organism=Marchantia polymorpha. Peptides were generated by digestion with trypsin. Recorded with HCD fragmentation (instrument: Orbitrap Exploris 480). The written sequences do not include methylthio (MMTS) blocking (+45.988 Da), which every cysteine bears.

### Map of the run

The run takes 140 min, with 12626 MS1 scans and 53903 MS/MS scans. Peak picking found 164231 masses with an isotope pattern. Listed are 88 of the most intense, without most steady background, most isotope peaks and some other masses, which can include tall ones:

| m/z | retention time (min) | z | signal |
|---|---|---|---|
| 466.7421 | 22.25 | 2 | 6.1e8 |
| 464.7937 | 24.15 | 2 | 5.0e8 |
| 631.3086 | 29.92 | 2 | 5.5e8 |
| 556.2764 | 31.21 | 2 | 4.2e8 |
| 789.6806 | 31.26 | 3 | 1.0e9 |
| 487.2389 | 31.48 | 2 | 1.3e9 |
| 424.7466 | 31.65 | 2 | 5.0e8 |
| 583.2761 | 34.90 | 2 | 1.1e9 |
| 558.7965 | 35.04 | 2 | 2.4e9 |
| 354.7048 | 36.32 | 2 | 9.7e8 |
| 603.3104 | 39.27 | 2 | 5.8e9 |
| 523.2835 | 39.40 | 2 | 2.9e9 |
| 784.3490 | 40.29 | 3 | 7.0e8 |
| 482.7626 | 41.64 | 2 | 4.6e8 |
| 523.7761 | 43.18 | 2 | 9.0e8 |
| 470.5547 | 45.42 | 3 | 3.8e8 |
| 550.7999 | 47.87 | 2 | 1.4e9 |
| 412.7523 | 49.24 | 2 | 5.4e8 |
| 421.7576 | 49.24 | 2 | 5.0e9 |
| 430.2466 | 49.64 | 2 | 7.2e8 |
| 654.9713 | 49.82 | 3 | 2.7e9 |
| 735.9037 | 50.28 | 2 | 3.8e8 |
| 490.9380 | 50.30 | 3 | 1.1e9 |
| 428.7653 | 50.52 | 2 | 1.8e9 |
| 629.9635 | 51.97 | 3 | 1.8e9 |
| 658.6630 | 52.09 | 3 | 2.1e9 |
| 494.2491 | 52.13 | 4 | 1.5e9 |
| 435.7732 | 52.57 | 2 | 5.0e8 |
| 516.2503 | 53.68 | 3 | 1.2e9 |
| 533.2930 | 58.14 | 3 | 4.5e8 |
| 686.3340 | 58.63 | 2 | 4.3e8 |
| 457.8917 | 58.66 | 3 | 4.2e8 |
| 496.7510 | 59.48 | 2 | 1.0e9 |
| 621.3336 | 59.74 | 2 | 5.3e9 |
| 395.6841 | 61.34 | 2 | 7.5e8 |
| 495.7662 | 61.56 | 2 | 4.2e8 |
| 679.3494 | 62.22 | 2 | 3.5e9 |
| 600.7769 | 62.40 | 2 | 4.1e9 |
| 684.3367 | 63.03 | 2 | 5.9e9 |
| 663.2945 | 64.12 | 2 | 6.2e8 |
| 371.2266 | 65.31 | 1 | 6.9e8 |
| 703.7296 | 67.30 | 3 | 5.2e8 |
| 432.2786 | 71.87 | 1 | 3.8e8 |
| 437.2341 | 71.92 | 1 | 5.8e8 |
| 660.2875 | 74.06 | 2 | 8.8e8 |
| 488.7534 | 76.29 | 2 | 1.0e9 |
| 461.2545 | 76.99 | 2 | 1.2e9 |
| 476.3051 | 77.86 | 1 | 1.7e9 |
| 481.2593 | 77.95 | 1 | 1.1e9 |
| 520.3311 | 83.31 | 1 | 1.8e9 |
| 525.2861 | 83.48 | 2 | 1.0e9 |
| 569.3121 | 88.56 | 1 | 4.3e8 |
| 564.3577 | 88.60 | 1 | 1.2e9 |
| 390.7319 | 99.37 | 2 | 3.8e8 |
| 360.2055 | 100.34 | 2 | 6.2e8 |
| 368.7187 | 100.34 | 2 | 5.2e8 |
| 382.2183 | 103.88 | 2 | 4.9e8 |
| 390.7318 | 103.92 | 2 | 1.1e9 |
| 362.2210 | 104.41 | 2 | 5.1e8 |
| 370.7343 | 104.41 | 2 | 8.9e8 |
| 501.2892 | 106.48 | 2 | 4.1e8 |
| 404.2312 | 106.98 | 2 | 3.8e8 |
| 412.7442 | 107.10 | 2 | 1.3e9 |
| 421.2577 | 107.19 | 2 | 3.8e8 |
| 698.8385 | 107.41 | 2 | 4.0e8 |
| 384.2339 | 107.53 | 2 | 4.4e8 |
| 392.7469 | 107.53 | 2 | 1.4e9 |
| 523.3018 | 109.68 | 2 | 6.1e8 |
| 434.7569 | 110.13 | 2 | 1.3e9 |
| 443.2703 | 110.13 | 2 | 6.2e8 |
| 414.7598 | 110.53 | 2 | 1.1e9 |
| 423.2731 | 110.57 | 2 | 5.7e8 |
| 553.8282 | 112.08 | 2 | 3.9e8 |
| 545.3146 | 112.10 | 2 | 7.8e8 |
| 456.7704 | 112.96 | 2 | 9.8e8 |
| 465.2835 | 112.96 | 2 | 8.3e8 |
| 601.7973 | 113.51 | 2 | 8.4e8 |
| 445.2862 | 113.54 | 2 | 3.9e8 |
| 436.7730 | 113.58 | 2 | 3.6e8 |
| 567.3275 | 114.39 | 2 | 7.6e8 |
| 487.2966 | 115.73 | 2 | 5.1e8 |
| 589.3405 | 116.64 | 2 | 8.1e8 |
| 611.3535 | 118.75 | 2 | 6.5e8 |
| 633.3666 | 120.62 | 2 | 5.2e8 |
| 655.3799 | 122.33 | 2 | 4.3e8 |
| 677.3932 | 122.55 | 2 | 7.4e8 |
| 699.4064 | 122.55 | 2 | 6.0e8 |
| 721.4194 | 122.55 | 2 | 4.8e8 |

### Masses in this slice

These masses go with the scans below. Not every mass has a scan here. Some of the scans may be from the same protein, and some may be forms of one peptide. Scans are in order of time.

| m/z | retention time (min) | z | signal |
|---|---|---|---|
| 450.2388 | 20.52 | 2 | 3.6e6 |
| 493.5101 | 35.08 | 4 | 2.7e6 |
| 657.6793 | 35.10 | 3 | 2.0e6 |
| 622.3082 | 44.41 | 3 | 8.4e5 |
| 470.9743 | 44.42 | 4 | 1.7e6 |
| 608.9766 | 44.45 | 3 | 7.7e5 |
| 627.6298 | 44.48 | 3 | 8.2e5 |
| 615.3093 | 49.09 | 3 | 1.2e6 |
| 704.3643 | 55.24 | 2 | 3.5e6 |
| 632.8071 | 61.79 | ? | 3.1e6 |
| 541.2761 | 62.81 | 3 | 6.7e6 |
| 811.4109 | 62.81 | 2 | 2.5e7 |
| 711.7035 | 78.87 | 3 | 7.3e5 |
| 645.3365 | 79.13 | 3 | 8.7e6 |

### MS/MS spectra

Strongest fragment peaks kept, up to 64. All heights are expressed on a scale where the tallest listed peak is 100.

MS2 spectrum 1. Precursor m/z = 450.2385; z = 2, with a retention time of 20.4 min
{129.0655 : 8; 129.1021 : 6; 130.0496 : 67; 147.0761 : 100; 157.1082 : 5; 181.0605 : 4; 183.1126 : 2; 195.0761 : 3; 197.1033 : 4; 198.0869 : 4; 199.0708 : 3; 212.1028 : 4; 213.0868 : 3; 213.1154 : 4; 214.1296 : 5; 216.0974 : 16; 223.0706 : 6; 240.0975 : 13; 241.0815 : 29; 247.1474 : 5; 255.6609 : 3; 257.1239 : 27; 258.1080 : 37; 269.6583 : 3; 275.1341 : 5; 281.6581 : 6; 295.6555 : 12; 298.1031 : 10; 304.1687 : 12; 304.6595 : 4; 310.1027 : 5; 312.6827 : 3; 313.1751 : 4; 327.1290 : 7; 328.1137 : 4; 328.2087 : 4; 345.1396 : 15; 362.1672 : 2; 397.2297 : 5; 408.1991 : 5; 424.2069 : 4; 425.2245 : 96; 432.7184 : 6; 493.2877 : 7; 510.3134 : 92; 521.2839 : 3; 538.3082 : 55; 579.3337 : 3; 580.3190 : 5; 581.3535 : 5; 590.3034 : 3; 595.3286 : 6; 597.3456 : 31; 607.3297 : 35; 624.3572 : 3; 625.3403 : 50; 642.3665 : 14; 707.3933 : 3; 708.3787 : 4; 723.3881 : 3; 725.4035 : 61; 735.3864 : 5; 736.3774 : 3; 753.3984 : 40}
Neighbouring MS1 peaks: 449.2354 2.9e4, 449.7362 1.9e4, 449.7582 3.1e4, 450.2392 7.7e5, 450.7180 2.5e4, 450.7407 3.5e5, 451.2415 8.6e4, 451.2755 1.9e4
Annotated peaks: 129.0655 is y(1)-H2O; 130.0496 is y(1)-NH3; 147.0761 is y(1); 197.1033 is b(2)-NH3; 198.0869 is SQ-H2O internal; 212.1028 is PN internal; 213.1154 is b(4) 2+; 214.1296 is b(2); 216.0974 is SQ internal; 257.1239 is y(2)-H2O; 258.1080 is y(2)-NH3; 269.6583 is b(5) 2+; 275.1341 is y(2); 304.1687 is b(6)-H2O 2+; 304.6595 is b(6)-NH3 2+; 313.1751 is b(6) 2+; 345.1396 is y(3)-NH3; 362.1672 is y(3); 397.2297 is a(4); 408.1991 is b(4)-NH3; 425.2245 is b(4); 510.3134 is a(5); 521.2839 is b(5)-NH3; 538.3082 is b(5); 597.3456 is a(6); 607.3297 is b(6)-H2O; 625.3403 is b(6); 725.4035 is a(7); 735.3864 is b(7)-H2O; 736.3774 is b(7)-NH3; 753.3984 is b(7)
Best candidate: RGPNISQQ - 99%

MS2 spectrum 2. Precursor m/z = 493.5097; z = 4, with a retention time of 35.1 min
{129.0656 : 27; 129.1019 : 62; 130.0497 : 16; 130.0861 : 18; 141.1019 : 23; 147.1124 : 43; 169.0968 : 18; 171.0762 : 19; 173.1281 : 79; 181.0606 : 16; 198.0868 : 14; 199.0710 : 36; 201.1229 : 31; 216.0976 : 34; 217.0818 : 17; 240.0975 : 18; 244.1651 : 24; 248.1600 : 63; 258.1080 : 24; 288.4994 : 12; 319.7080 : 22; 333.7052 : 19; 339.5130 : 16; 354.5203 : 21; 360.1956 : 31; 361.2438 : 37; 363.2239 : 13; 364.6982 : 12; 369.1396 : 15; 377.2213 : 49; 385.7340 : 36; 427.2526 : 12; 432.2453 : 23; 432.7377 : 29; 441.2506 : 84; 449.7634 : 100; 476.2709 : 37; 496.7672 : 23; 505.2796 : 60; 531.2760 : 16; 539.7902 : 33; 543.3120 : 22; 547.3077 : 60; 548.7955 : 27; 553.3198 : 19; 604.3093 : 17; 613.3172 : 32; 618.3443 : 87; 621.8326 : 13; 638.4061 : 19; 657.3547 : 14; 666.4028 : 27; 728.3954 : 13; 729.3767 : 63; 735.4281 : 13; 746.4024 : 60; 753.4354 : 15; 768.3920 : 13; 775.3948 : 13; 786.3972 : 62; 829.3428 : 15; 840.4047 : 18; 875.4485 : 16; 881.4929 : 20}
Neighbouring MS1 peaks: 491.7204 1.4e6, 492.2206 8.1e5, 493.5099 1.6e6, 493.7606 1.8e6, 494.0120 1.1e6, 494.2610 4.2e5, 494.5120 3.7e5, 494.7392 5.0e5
Annotated peaks: 129.1019 is y(1)-H2O; 130.0861 is y(1)-NH3; 147.1124 is y(1); 173.1281 is IS-CO internal; 198.0868 is SQ-H2O internal; 199.0710 is SE-H2O internal; 201.1229 is IS internal; 216.0976 is SQ internal; 217.0818 is SE internal; 240.0975 is EQ-H2O internal; 248.1600 is y(2); 258.1080 is EQ internal; 333.7052 is b(6) 2+; 361.2438 is y(3); 364.6982 is y(7)-H2O 2+; 377.2213 is b(7) 2+; 432.2453 is b(8)-H2O 2+; 432.7377 is b(8)-NH3 2+; 441.2506 is b(8) 2+; 476.2709 is y(4); 496.7672 is b(9)-NH3 2+; 505.2796 is b(9) 2+; 539.7902 is b(10)-H2O 2+; 547.3077 is y(5); 548.7955 is b(10) 2+; 553.3198 is b(5); 604.3093 is b(11)-H2O 2+; 613.3172 is b(11) 2+; 618.3443 is y(6); 638.4061 is a(6); 666.4028 is b(6); 728.3954 is y(7)-H2O; 729.3767 is y(7)-NH3; 735.4281 is b(7)-H2O; 746.4024 is y(7); 753.4354 is b(7); 875.4485 is y(8); 881.4929 is b(8)
Best candidate: KRGPNISQQSEQAADLTK - 99%

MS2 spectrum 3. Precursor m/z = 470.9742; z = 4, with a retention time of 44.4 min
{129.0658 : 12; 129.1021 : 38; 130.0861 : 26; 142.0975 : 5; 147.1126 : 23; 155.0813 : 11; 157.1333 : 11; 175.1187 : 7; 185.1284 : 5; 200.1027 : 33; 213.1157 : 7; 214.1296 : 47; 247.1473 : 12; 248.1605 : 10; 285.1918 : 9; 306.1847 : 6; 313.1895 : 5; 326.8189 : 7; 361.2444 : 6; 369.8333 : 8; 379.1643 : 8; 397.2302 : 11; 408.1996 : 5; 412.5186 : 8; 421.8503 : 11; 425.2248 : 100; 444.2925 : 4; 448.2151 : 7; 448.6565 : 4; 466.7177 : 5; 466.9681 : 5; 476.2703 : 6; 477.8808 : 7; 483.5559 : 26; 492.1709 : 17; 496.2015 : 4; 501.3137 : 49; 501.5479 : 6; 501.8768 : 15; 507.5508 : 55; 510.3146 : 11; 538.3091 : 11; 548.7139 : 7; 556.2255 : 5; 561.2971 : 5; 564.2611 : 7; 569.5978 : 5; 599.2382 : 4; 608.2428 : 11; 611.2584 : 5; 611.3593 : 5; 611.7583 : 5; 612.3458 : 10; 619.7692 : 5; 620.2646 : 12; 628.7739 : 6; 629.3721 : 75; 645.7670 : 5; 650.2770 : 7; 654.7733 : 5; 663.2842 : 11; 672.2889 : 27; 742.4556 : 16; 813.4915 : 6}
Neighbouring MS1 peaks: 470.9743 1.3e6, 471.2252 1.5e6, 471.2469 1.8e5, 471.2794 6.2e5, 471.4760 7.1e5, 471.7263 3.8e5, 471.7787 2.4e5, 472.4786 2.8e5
Compared with scan 2, this peptide measures about 90.14 Da lighter. The peaks in common include scan 2's y(1), y(2), y(3) and y(4).
Annotated peaks: 129.1021 is y(1)-H2O; 130.0861 is y(1)-NH3; 147.1126 is y(1); 213.1157 is b(4) 2+; 214.1296 is b(2); 248.1605 is y(2); 361.2444 is y(3); 397.2302 is a(4); 408.1996 is b(4)-NH3; 425.2248 is b(4); 466.7177 is precursor-NH3 4+; 466.9681 is precursor-NH3 4+ 13C; 476.2703 is y(4); 510.3146 is a(5); 538.3091 is b(5); 619.7692 is y(11)-H2O 2+; 620.2646 is y(11)-NH3 2+; 628.7739 is y(11) 2+; 663.2842 is y(12)-H2O 2+; 672.2889 is y(12) 2+
Best candidate: RGPNISQQSEQAADLTK and a calcium ion in place of two protons (+37.947 Da), position not fixed by the fragments - 90%

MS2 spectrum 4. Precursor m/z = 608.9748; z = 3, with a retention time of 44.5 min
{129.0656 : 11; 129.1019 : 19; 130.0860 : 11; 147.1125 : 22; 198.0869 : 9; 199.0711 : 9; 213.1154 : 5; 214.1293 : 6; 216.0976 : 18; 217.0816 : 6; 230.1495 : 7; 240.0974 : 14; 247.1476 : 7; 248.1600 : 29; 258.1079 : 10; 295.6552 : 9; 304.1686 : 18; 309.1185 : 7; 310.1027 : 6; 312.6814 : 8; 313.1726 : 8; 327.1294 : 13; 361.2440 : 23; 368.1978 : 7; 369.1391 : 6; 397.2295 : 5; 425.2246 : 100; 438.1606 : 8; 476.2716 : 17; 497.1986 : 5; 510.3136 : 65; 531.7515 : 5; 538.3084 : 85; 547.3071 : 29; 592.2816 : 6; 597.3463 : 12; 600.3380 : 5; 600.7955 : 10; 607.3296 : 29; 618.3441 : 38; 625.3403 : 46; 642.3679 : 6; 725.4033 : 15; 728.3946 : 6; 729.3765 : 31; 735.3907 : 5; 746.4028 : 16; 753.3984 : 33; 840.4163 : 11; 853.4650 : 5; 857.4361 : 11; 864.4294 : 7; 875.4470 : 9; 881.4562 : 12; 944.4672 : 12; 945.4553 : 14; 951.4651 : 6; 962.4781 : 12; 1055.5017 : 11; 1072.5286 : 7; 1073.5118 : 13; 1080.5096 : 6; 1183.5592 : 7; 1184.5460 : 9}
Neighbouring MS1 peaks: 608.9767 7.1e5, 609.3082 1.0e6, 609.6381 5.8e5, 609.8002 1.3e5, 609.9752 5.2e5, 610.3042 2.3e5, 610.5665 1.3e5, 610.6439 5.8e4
Relative to scan 3, this peptide measures about 55.97 Da lighter. Recurring here: scan 3's b(2), b(4), b(4) 2+, b(5), y(1), y(2), y(3) and y(4). Shifted by that mass, divided by the ion's charge: that scan's y(11) 2+ to 600.7955.
Annotated peaks: 129.1019 is y(1)-H2O; 130.0860 is y(1)-NH3; 147.1125 is y(1); 198.0869 is QS(-h2o) internal; 199.0711 is S(-h2o)E internal; 213.1154 is b(4) 2+; 214.1293 is b(2); 216.0976 is SQ internal; 230.1495 is y(2)-H2O; 240.0974 is EQ-H2O internal; 248.1600 is y(2); 258.1079 is EQ internal; 304.1686 is b(6)-H2O 2+; 309.1185 is QS(-h2o)E-H2O internal; 313.1726 is b(6) 2+; 327.1294 is QS(-h2o)E internal; 361.2440 is y(3); 368.1978 is b(7)-H2O 2+; 397.2295 is a(4); 425.2246 is b(4); 476.2716 is y(4); 510.3136 is a(5); 531.7515 is b(10)-NH3 2+; 538.3084 is b(5); 547.3071 is y(5); 592.2816 is y(11)-NH3 2+; 597.3463 is a(6); 600.3380 is y(6)-H2O; 600.7955 is y(11) 2+; 607.3296 is b(6)-H2O; 618.3441 is y(6); 625.3403 is b(6); 725.4033 is a(7); 728.3946 is y(7)-H2O; 729.3765 is y(7)-NH3; 735.3907 is b(7)-H2O; 746.4028 is y(7); 753.3984 is b(7); 853.4650 is a(8); 857.4361 is y(8)-H2O; 864.4294 is b(8)-NH3; 875.4470 is y(8); 881.4562 is b(8); 944.4672 is y(9); 1055.5017 is y(10)-NH3; 1072.5286 is y(10); 1183.5592 is y(11)-NH3
Best candidate: RGPNISQQS(-h2o)EQAADLTK - 65% or RGPNISQQSE(-h2o)QAADLTK - 25%
The peaks do not settle the modification site.

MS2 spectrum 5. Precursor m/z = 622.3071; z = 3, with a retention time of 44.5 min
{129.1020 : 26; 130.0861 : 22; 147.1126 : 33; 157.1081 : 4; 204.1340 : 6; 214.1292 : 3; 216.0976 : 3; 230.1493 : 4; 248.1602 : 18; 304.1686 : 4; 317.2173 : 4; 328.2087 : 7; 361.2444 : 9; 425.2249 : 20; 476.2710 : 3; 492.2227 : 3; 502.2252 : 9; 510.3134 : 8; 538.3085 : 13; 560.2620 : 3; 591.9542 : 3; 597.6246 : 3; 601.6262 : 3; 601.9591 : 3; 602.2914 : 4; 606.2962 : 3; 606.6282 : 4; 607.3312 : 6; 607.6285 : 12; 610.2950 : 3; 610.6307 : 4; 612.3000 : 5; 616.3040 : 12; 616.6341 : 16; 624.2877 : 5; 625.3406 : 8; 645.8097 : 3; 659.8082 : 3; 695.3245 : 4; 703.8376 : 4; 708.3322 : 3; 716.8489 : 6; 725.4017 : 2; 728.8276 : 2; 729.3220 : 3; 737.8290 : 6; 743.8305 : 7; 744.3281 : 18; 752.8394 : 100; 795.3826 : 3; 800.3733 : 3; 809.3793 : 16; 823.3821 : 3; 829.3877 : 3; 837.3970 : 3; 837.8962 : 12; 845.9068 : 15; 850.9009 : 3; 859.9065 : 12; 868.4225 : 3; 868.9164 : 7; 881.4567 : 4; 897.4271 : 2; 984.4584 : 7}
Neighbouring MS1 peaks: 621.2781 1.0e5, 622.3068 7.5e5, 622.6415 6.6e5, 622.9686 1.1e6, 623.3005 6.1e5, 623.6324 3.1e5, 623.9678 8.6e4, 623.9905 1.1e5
Against scan 3, the neutral mass is about 15.97 Da lighter. Shared peaks include that scan's b(2), b(4), b(5), y(1), y(2), y(3) and y(4).
Annotated peaks: 129.1020 is y(1)-H2O; 130.0861 is y(1)-NH3; 147.1126 is y(1); 214.1292 is b(2); 216.0976 is SQ internal; 230.1493 is y(2)-H2O; 248.1602 is y(2); 304.1686 is b(6)-H2O 2+; 361.2444 is y(3); 425.2249 is b(4); 476.2710 is y(4); 510.3134 is a(5); 538.3085 is b(5); 560.2620 is b(10) 2+; 607.3312 is b(6)-H2O; 616.3040 is precursor-H2O 3+; 616.6341 is precursor-NH3 3+; 624.2877 is b(11) 2+; 625.3406 is b(6); 659.8082 is b(12) 2+; 695.3245 is b(13) 2+; 743.8305 is b(14)-H2O 2+; 744.3281 is b(14)-NH3 2+; 752.8394 is b(14) 2+; 800.3733 is b(15)-H2O 2+; 809.3793 is b(15) 2+; 845.9068 is y(16)-H2O 2+; 850.9009 is b(16)-H2O 2+; 859.9065 is b(16) 2+; 881.4567 is b(8); 897.4271 is y(8); 984.4584 is y(9)
Best candidate: RGPNISQQSEQAADLTK plus a sodium ion in place of a proton (+21.982 Da), site not determined - 90%

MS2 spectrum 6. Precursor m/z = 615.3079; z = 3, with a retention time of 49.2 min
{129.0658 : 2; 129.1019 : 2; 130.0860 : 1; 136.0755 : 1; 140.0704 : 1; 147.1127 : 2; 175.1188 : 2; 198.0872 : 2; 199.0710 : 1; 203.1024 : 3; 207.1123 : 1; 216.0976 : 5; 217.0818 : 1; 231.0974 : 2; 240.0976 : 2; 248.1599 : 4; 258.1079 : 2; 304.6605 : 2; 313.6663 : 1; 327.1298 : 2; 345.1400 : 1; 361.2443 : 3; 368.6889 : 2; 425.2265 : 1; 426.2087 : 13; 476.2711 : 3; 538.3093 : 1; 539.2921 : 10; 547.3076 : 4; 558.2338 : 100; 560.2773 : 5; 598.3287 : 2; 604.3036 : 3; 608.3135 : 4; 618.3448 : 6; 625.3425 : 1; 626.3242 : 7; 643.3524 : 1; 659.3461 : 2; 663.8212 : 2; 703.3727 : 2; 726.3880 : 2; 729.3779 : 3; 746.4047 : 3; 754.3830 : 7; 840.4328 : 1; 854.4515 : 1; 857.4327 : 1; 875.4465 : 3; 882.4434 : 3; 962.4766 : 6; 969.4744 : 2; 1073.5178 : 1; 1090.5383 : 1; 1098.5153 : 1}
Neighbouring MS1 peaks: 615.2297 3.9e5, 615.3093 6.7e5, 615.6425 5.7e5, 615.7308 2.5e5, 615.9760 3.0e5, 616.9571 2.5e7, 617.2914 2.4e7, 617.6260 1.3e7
Against scan 5, this peptide measures about 21.00 Da lighter. Recurring here: scan 5's y(1), y(2), y(3) and y(4).
Annotated peaks: 129.1019 is y(1)-H2O; 130.0860 is y(1)-NH3; 147.1127 is y(1); 248.1599 is y(2); 258.1079 is AAD internal; 304.6605 is b(6)-H2O 2+; 313.6663 is b(6) 2+; 327.1298 is QSE-H2O internal; 345.1400 is QSE internal; 361.2443 is y(3); 368.6889 is b(7)-H2O 2+; 426.2087 is b(4); 476.2711 is y(4); 539.2921 is b(5); 547.3076 is y(5); 598.3287 is a(6); 608.3135 is b(6)-H2O; 618.3448 is y(6); 626.3242 is b(6); 726.3880 is a(7); 729.3779 is y(7)-NH3; 746.4047 is y(7); 754.3830 is b(7); 854.4515 is a(8); 857.4327 is y(8)-H2O; 875.4465 is y(8); 882.4434 is b(8); 962.4766 is y(9); 969.4744 is b(9); 1073.5178 is y(10)-NH3; 1090.5383 is y(10); 1098.5153 is b(10)
Best candidate: RGPN(deam)ISQQSEQAADLTK - 95%

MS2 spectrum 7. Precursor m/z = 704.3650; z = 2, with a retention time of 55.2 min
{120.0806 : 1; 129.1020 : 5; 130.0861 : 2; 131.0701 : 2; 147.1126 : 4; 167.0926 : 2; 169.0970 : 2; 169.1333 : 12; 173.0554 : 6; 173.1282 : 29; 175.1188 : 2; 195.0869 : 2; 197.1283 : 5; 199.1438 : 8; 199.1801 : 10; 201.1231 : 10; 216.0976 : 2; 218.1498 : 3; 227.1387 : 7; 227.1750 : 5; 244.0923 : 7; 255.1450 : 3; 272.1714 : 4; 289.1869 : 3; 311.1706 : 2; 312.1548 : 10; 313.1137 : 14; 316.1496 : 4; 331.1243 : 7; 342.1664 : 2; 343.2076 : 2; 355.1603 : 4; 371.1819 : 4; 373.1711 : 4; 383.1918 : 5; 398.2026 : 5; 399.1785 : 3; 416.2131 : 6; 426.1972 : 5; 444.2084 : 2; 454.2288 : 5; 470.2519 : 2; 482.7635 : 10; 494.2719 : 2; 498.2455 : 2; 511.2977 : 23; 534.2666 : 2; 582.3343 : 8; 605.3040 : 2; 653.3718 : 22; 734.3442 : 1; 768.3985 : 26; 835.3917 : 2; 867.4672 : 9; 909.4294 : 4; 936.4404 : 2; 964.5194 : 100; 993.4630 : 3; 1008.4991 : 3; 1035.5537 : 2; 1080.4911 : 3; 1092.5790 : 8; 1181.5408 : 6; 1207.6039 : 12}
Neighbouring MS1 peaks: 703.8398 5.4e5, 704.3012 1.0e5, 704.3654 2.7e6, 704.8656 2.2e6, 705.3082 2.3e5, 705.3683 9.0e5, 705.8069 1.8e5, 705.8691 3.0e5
Annotated peaks: 169.0970 is AP internal; 169.1333 is PV-CO internal; 173.0554 is DG internal; 173.1282 is a(2); 175.1188 is y(1); 197.1283 is PV internal; 201.1231 is b(2); 244.0923 is DGA internal; 255.1450 is y(2)-NH3; 272.1714 is y(2); 311.1706 is AAPA internal; 312.1548 is PVD internal; 316.1496 is b(3); 343.2076 is y(3); 355.1603 is b(4)-H2O; 373.1711 is b(4); 383.1918 is APVD internal; 416.2131 is a(5); 426.1972 is b(5)-H2O; 444.2084 is b(5); 454.2288 is PVDAA internal; 482.7635 is y(10) 2+; 494.2719 is y(5)-NH3; 511.2977 is y(5); 582.3343 is y(6); 653.3718 is y(7); 768.3985 is y(8); 867.4672 is y(9); 964.5194 is y(10); 1035.5537 is y(11); 1092.5790 is y(12); 1207.6039 is y(13)
Best candidate: SIDGAPVDAAPAAPR - 99%

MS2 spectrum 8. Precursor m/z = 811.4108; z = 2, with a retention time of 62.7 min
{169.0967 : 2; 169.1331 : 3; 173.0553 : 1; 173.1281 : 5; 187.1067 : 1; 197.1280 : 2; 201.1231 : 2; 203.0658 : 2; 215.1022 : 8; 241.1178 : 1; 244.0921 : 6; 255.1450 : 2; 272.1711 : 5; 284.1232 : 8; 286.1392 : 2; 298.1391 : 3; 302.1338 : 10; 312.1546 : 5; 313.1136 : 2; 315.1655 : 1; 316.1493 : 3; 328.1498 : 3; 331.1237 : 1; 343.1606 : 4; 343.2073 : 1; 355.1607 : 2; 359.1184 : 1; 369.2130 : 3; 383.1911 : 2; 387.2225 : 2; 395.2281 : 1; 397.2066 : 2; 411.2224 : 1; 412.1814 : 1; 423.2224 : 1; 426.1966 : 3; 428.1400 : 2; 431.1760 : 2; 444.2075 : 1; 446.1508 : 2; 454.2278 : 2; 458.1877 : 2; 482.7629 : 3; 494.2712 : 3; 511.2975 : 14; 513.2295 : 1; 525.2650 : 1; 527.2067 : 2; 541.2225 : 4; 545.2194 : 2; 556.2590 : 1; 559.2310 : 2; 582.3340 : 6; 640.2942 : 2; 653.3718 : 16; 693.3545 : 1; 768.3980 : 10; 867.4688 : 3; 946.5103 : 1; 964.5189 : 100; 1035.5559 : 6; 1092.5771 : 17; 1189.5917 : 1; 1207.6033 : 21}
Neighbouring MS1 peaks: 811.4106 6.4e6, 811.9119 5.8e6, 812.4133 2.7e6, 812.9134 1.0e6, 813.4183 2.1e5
Relative to scan 7, the neutral mass is about 214.09 Da heavier. Recurring here: that scan's y(7), y(8), y(9), y(10), y(10) 2+, y(11), y(12) and y(13).
Annotated peaks: 169.0967 is AP internal; 169.1331 is PV-CO internal; 173.0553 is DG internal; 173.1281 is SI-CO internal; 187.1067 is a(2); 197.1280 is PV internal; 201.1231 is SI internal; 203.0658 is DS internal; 215.1022 is b(2); 244.0921 is DGA internal; 255.1450 is y(2)-NH3; 272.1711 is y(2); 284.1232 is b(3)-H2O; 286.1392 is IDG internal; 298.1391 is DSI-H2O internal; 302.1338 is b(3); 312.1546 is PVD internal; 316.1493 is DSI internal; 343.2073 is y(3); 355.1607 is DAAP internal; 383.1911 is APVD internal; 397.2066 is b(4)-H2O; 431.1760 is DSID internal; 454.2278 is PVDAA internal; 482.7629 is y(10) 2+; 494.2712 is y(5)-NH3; 511.2975 is y(5); 582.3340 is y(6); 640.2942 is b(7)-H2O; 653.3718 is y(7); 768.3980 is y(8); 867.4688 is y(9); 946.5103 is y(10)-H2O; 964.5189 is y(10); 1035.5559 is y(11); 1092.5771 is y(12); 1189.5917 is y(13)-H2O; 1207.6033 is y(13)
Best candidate: VDSIDGAPVDAAPAAPR - 99%

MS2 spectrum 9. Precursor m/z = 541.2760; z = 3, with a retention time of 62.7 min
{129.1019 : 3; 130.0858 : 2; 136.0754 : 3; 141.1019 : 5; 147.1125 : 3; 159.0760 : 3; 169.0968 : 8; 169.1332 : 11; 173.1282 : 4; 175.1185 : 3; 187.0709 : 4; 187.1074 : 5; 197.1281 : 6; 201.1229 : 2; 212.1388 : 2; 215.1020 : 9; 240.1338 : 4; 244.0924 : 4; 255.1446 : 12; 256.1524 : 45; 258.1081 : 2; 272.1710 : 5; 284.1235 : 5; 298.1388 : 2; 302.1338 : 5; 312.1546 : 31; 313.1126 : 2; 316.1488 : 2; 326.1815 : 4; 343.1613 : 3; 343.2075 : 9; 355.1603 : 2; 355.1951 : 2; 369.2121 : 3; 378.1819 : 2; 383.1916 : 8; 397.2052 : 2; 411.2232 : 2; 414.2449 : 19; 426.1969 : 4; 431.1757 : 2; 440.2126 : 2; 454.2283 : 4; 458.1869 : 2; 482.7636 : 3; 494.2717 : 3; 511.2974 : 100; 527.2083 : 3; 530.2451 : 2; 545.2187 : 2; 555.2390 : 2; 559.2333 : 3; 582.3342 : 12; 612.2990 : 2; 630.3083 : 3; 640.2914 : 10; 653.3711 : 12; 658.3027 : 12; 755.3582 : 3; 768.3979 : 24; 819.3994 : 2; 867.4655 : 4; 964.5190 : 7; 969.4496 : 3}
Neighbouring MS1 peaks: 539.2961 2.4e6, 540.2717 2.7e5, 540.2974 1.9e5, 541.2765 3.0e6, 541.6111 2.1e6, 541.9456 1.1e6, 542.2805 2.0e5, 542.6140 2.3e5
The same neutral mass as scan 8, at another charge and at about the same time. Recurring here: that scan's y(3), y(5), y(6), y(7), y(8), y(9), y(10) and y(10) 2+.
Annotated peaks: 141.1019 is AP-CO internal; 159.0760 is DA-CO internal; 169.0968 is AP internal; 169.1332 is PV-CO internal; 173.1282 is SI-CO internal; 175.1185 is y(1); 187.0709 is DA internal; 187.1074 is a(2); 197.1281 is PV internal; 201.1229 is SI internal; 215.1020 is b(2); 240.1338 is AAP internal; 244.0924 is DGA internal; 255.1446 is y(2)-NH3; 256.1524 is y(5) 2+; 258.1081 is DAA internal; 272.1710 is y(2); 284.1235 is b(3)-H2O; 298.1388 is DSI-H2O internal; 302.1338 is b(3); 312.1546 is PVD internal; 316.1488 is DSI internal; 326.1815 is y(3)-NH3; 343.2075 is y(3); 355.1603 is DAAP internal; 383.1916 is APVD internal; 397.2052 is b(4)-H2O; 414.2449 is y(4); 431.1757 is DSID internal; 454.2283 is PVDAA internal; 482.7636 is y(10) 2+; 494.2717 is y(5)-NH3; 511.2974 is y(5); 530.2451 is b(5); 582.3342 is y(6); 630.3083 is a(7); 640.2914 is b(7)-H2O; 653.3711 is y(7); 658.3027 is b(7); 755.3582 is b(8); 768.3979 is y(8); 867.4655 is y(9); 964.5190 is y(10); 969.4496 is b(10)
Best candidate: VDSIDGAPVDAAPAAPR - 99%

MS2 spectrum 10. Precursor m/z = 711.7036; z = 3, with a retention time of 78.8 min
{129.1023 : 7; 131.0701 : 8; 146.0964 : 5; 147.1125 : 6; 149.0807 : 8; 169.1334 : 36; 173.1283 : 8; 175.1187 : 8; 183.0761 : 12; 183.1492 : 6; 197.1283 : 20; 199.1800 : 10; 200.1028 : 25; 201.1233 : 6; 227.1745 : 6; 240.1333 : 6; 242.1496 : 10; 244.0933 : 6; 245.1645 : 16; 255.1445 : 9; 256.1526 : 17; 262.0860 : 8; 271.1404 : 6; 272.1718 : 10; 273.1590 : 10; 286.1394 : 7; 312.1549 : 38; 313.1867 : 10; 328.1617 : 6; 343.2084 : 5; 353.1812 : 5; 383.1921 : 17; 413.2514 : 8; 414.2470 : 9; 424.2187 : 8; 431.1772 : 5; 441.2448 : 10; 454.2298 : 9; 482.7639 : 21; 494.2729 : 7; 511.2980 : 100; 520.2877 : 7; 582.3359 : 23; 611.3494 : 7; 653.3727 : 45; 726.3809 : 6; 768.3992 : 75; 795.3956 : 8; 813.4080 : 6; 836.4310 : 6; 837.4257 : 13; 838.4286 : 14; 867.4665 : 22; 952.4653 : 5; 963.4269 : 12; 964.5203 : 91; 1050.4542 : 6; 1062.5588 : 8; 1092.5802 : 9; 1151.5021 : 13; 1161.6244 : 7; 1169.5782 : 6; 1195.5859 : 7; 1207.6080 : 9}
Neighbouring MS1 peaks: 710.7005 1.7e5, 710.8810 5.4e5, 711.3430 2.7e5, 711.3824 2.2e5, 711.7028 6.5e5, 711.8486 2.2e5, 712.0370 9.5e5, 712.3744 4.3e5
Relative to scan 8, the neutral mass is about 511.28 Da heavier. Recurring here: that scan's y(6), y(7), y(8), y(9), y(10), y(10) 2+, y(12) and y(13). Shifted by that mass: that scan's b(2) to 726.3809 (b(8) here), b(3) to 813.4080 (b(9) here).
Annotated peaks: 169.1334 is PV-CO internal; 173.1283 is SI-CO internal; 175.1187 is y(1); 183.0761 is b(2)-NH3; 197.1283 is PV internal; 200.1028 is b(2); 201.1233 is SI internal; 240.1333 is AAP internal; 242.1496 is AGI internal; 244.0933 is DGA internal; 255.1445 is y(2)-NH3; 256.1526 is y(5) 2+; 271.1404 is b(3); 272.1718 is y(2); 286.1394 is AVD internal; 312.1549 is PVD internal; 313.1867 is AGIA internal; 328.1617 is b(4); 343.2084 is y(3); 383.1921 is APVD internal; 413.2514 is a(5); 414.2470 is y(4); 424.2187 is b(5)-NH3; 431.1772 is DSID internal; 441.2448 is b(5); 454.2298 is PVDAA internal; 482.7639 is y(10) 2+; 494.2729 is b(6)-H2O; 511.2980 is y(5); 582.3359 is y(6); 611.3494 is b(7); 653.3727 is y(7); 726.3809 is b(8); 768.3992 is y(8); 795.3956 is b(9)-H2O; 813.4080 is b(9); 867.4665 is y(9); 964.5203 is y(10); 1092.5802 is y(12); 1169.5782 is b(13); 1207.6080 is y(13)
Best candidate: AQAGIAVDSIDGAPVDAAPAAPR - 99%

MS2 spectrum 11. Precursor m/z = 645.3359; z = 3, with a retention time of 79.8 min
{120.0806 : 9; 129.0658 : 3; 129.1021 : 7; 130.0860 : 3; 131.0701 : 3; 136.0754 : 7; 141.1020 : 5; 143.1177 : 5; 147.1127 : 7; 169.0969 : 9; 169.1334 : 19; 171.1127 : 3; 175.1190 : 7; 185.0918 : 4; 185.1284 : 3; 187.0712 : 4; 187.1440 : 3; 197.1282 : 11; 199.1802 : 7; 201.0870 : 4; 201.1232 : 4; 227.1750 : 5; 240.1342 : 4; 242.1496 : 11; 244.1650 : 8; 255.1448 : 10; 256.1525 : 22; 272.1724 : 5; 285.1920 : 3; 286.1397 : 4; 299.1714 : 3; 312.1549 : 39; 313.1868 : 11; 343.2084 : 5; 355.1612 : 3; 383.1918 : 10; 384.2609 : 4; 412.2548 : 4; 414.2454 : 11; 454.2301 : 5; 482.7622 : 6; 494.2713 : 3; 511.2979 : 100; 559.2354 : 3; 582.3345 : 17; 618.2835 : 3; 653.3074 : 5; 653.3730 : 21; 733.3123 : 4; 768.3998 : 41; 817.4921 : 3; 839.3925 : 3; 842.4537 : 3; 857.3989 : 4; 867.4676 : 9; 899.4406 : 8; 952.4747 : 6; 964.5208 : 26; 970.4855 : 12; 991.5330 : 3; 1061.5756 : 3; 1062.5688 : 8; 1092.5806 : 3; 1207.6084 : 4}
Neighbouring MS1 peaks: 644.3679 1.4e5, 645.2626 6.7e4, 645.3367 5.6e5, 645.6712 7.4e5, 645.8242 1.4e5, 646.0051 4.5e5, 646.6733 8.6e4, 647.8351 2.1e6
Compared with scan 10, the neutral mass is about 199.10 Da lighter. Recurring here: that scan's y(6), y(7), y(8), y(9), y(10), y(10) 2+, y(12) and y(13). Moved by the same mass: scan 10's b(7) to 412.2548 (b(5) here), b(13) to 970.4855 (b(11) here).
Annotated peaks: 129.0658 is b(2); 141.1020 is AP-CO internal; 143.1177 is GI-CO internal; 169.0969 is AP internal; 169.1334 is PV-CO internal; 171.1127 is GI internal; 175.1190 is y(1); 185.1284 is IA internal; 187.0712 is DA internal; 197.1282 is PV internal; 201.1232 is SI internal; 240.1342 is AAP internal; 242.1496 is b(3); 255.1448 is y(2)-NH3; 256.1525 is y(5) 2+; 272.1724 is y(2); 285.1920 is a(4); 286.1397 is AVD internal; 312.1549 is PVD internal; 313.1868 is b(4); 343.2084 is y(3); 355.1612 is DAAP internal; 383.1918 is APVD internal; 384.2609 is a(5); 412.2548 is b(5); 414.2454 is y(4); 454.2301 is PVDAA internal; 482.7622 is y(10) 2+; 494.2713 is y(5)-NH3; 511.2979 is y(5); 582.3345 is y(6); 653.3730 is y(7); 768.3998 is y(8); 867.4676 is y(9); 899.4406 is b(10); 952.4747 is b(11)-H2O; 964.5208 is y(10); 970.4855 is b(11); 1092.5806 is y(12); 1207.6084 is y(13)
Best candidate: AGIAVDSIDGAPVDAAPAAPR - 99%

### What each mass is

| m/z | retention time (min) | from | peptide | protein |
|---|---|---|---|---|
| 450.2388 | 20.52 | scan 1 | RGPNISQQ | Eukaryotic translation initiation factor 5B (A0A176VVP8) |
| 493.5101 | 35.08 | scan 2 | KRGPNISQQSEQAADLTK | Eukaryotic translation initiation factor 5B (A0A176VVP8) |
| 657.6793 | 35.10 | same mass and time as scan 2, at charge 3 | KRGPNISQQSEQAADLTK | Eukaryotic translation initiation factor 5B (A0A176VVP8) |
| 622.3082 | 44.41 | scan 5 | RGPNISQQSEQAADLTK + a sodium ion in place of a proton (+21.982 Da) (site open) | Eukaryotic translation initiation factor 5B (A0A176VVP8) |
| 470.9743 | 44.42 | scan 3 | RGPNISQQSEQAADLTK with a calcium ion in place of two protons (+37.947 Da) (unlocalised) | Eukaryotic translation initiation factor 5B (A0A176VVP8) |
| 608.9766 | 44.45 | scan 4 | RGPNISQQS(-h2o)EQAADLTK (site uncertain) | Eukaryotic translation initiation factor 5B (A0A176VVP8) |
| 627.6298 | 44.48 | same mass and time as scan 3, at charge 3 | RGPNISQQSEQAADLTK plus a calcium ion in place of two protons (+37.947 Da), site not determined | Eukaryotic translation initiation factor 5B (A0A176VVP8) |
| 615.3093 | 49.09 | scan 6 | RGPN(deam)ISQQSEQAADLTK | Eukaryotic translation initiation factor 5B (A0A176VVP8) |
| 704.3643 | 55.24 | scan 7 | SIDGAPVDAAPAAPR | Eukaryotic translation initiation factor 5B (A0A176VVP8) |
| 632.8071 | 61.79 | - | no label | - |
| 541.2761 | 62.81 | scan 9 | VDSIDGAPVDAAPAAPR | Eukaryotic translation initiation factor 5B (A0A176VVP8) |
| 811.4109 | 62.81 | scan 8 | VDSIDGAPVDAAPAAPR | Eukaryotic translation initiation factor 5B (A0A176VVP8) |
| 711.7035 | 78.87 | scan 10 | AQAGIAVDSIDGAPVDAAPAAPR | Eukaryotic translation initiation factor 5B (A0A176VVP8) |
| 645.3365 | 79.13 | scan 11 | AGIAVDSIDGAPVDAAPAAPR | Eukaryotic translation initiation factor 5B (A0A176VVP8) |

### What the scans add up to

- Scans 1, 2, 3, 4, 5, 6, 7, 8, 9, 10 and 11: 7 peptides of Eukaryotic translation initiation factor 5B (AXG93_4242s1090, A0A176VVP8). These scans cover residues 706-728 and 738-755 of its 1601 residues.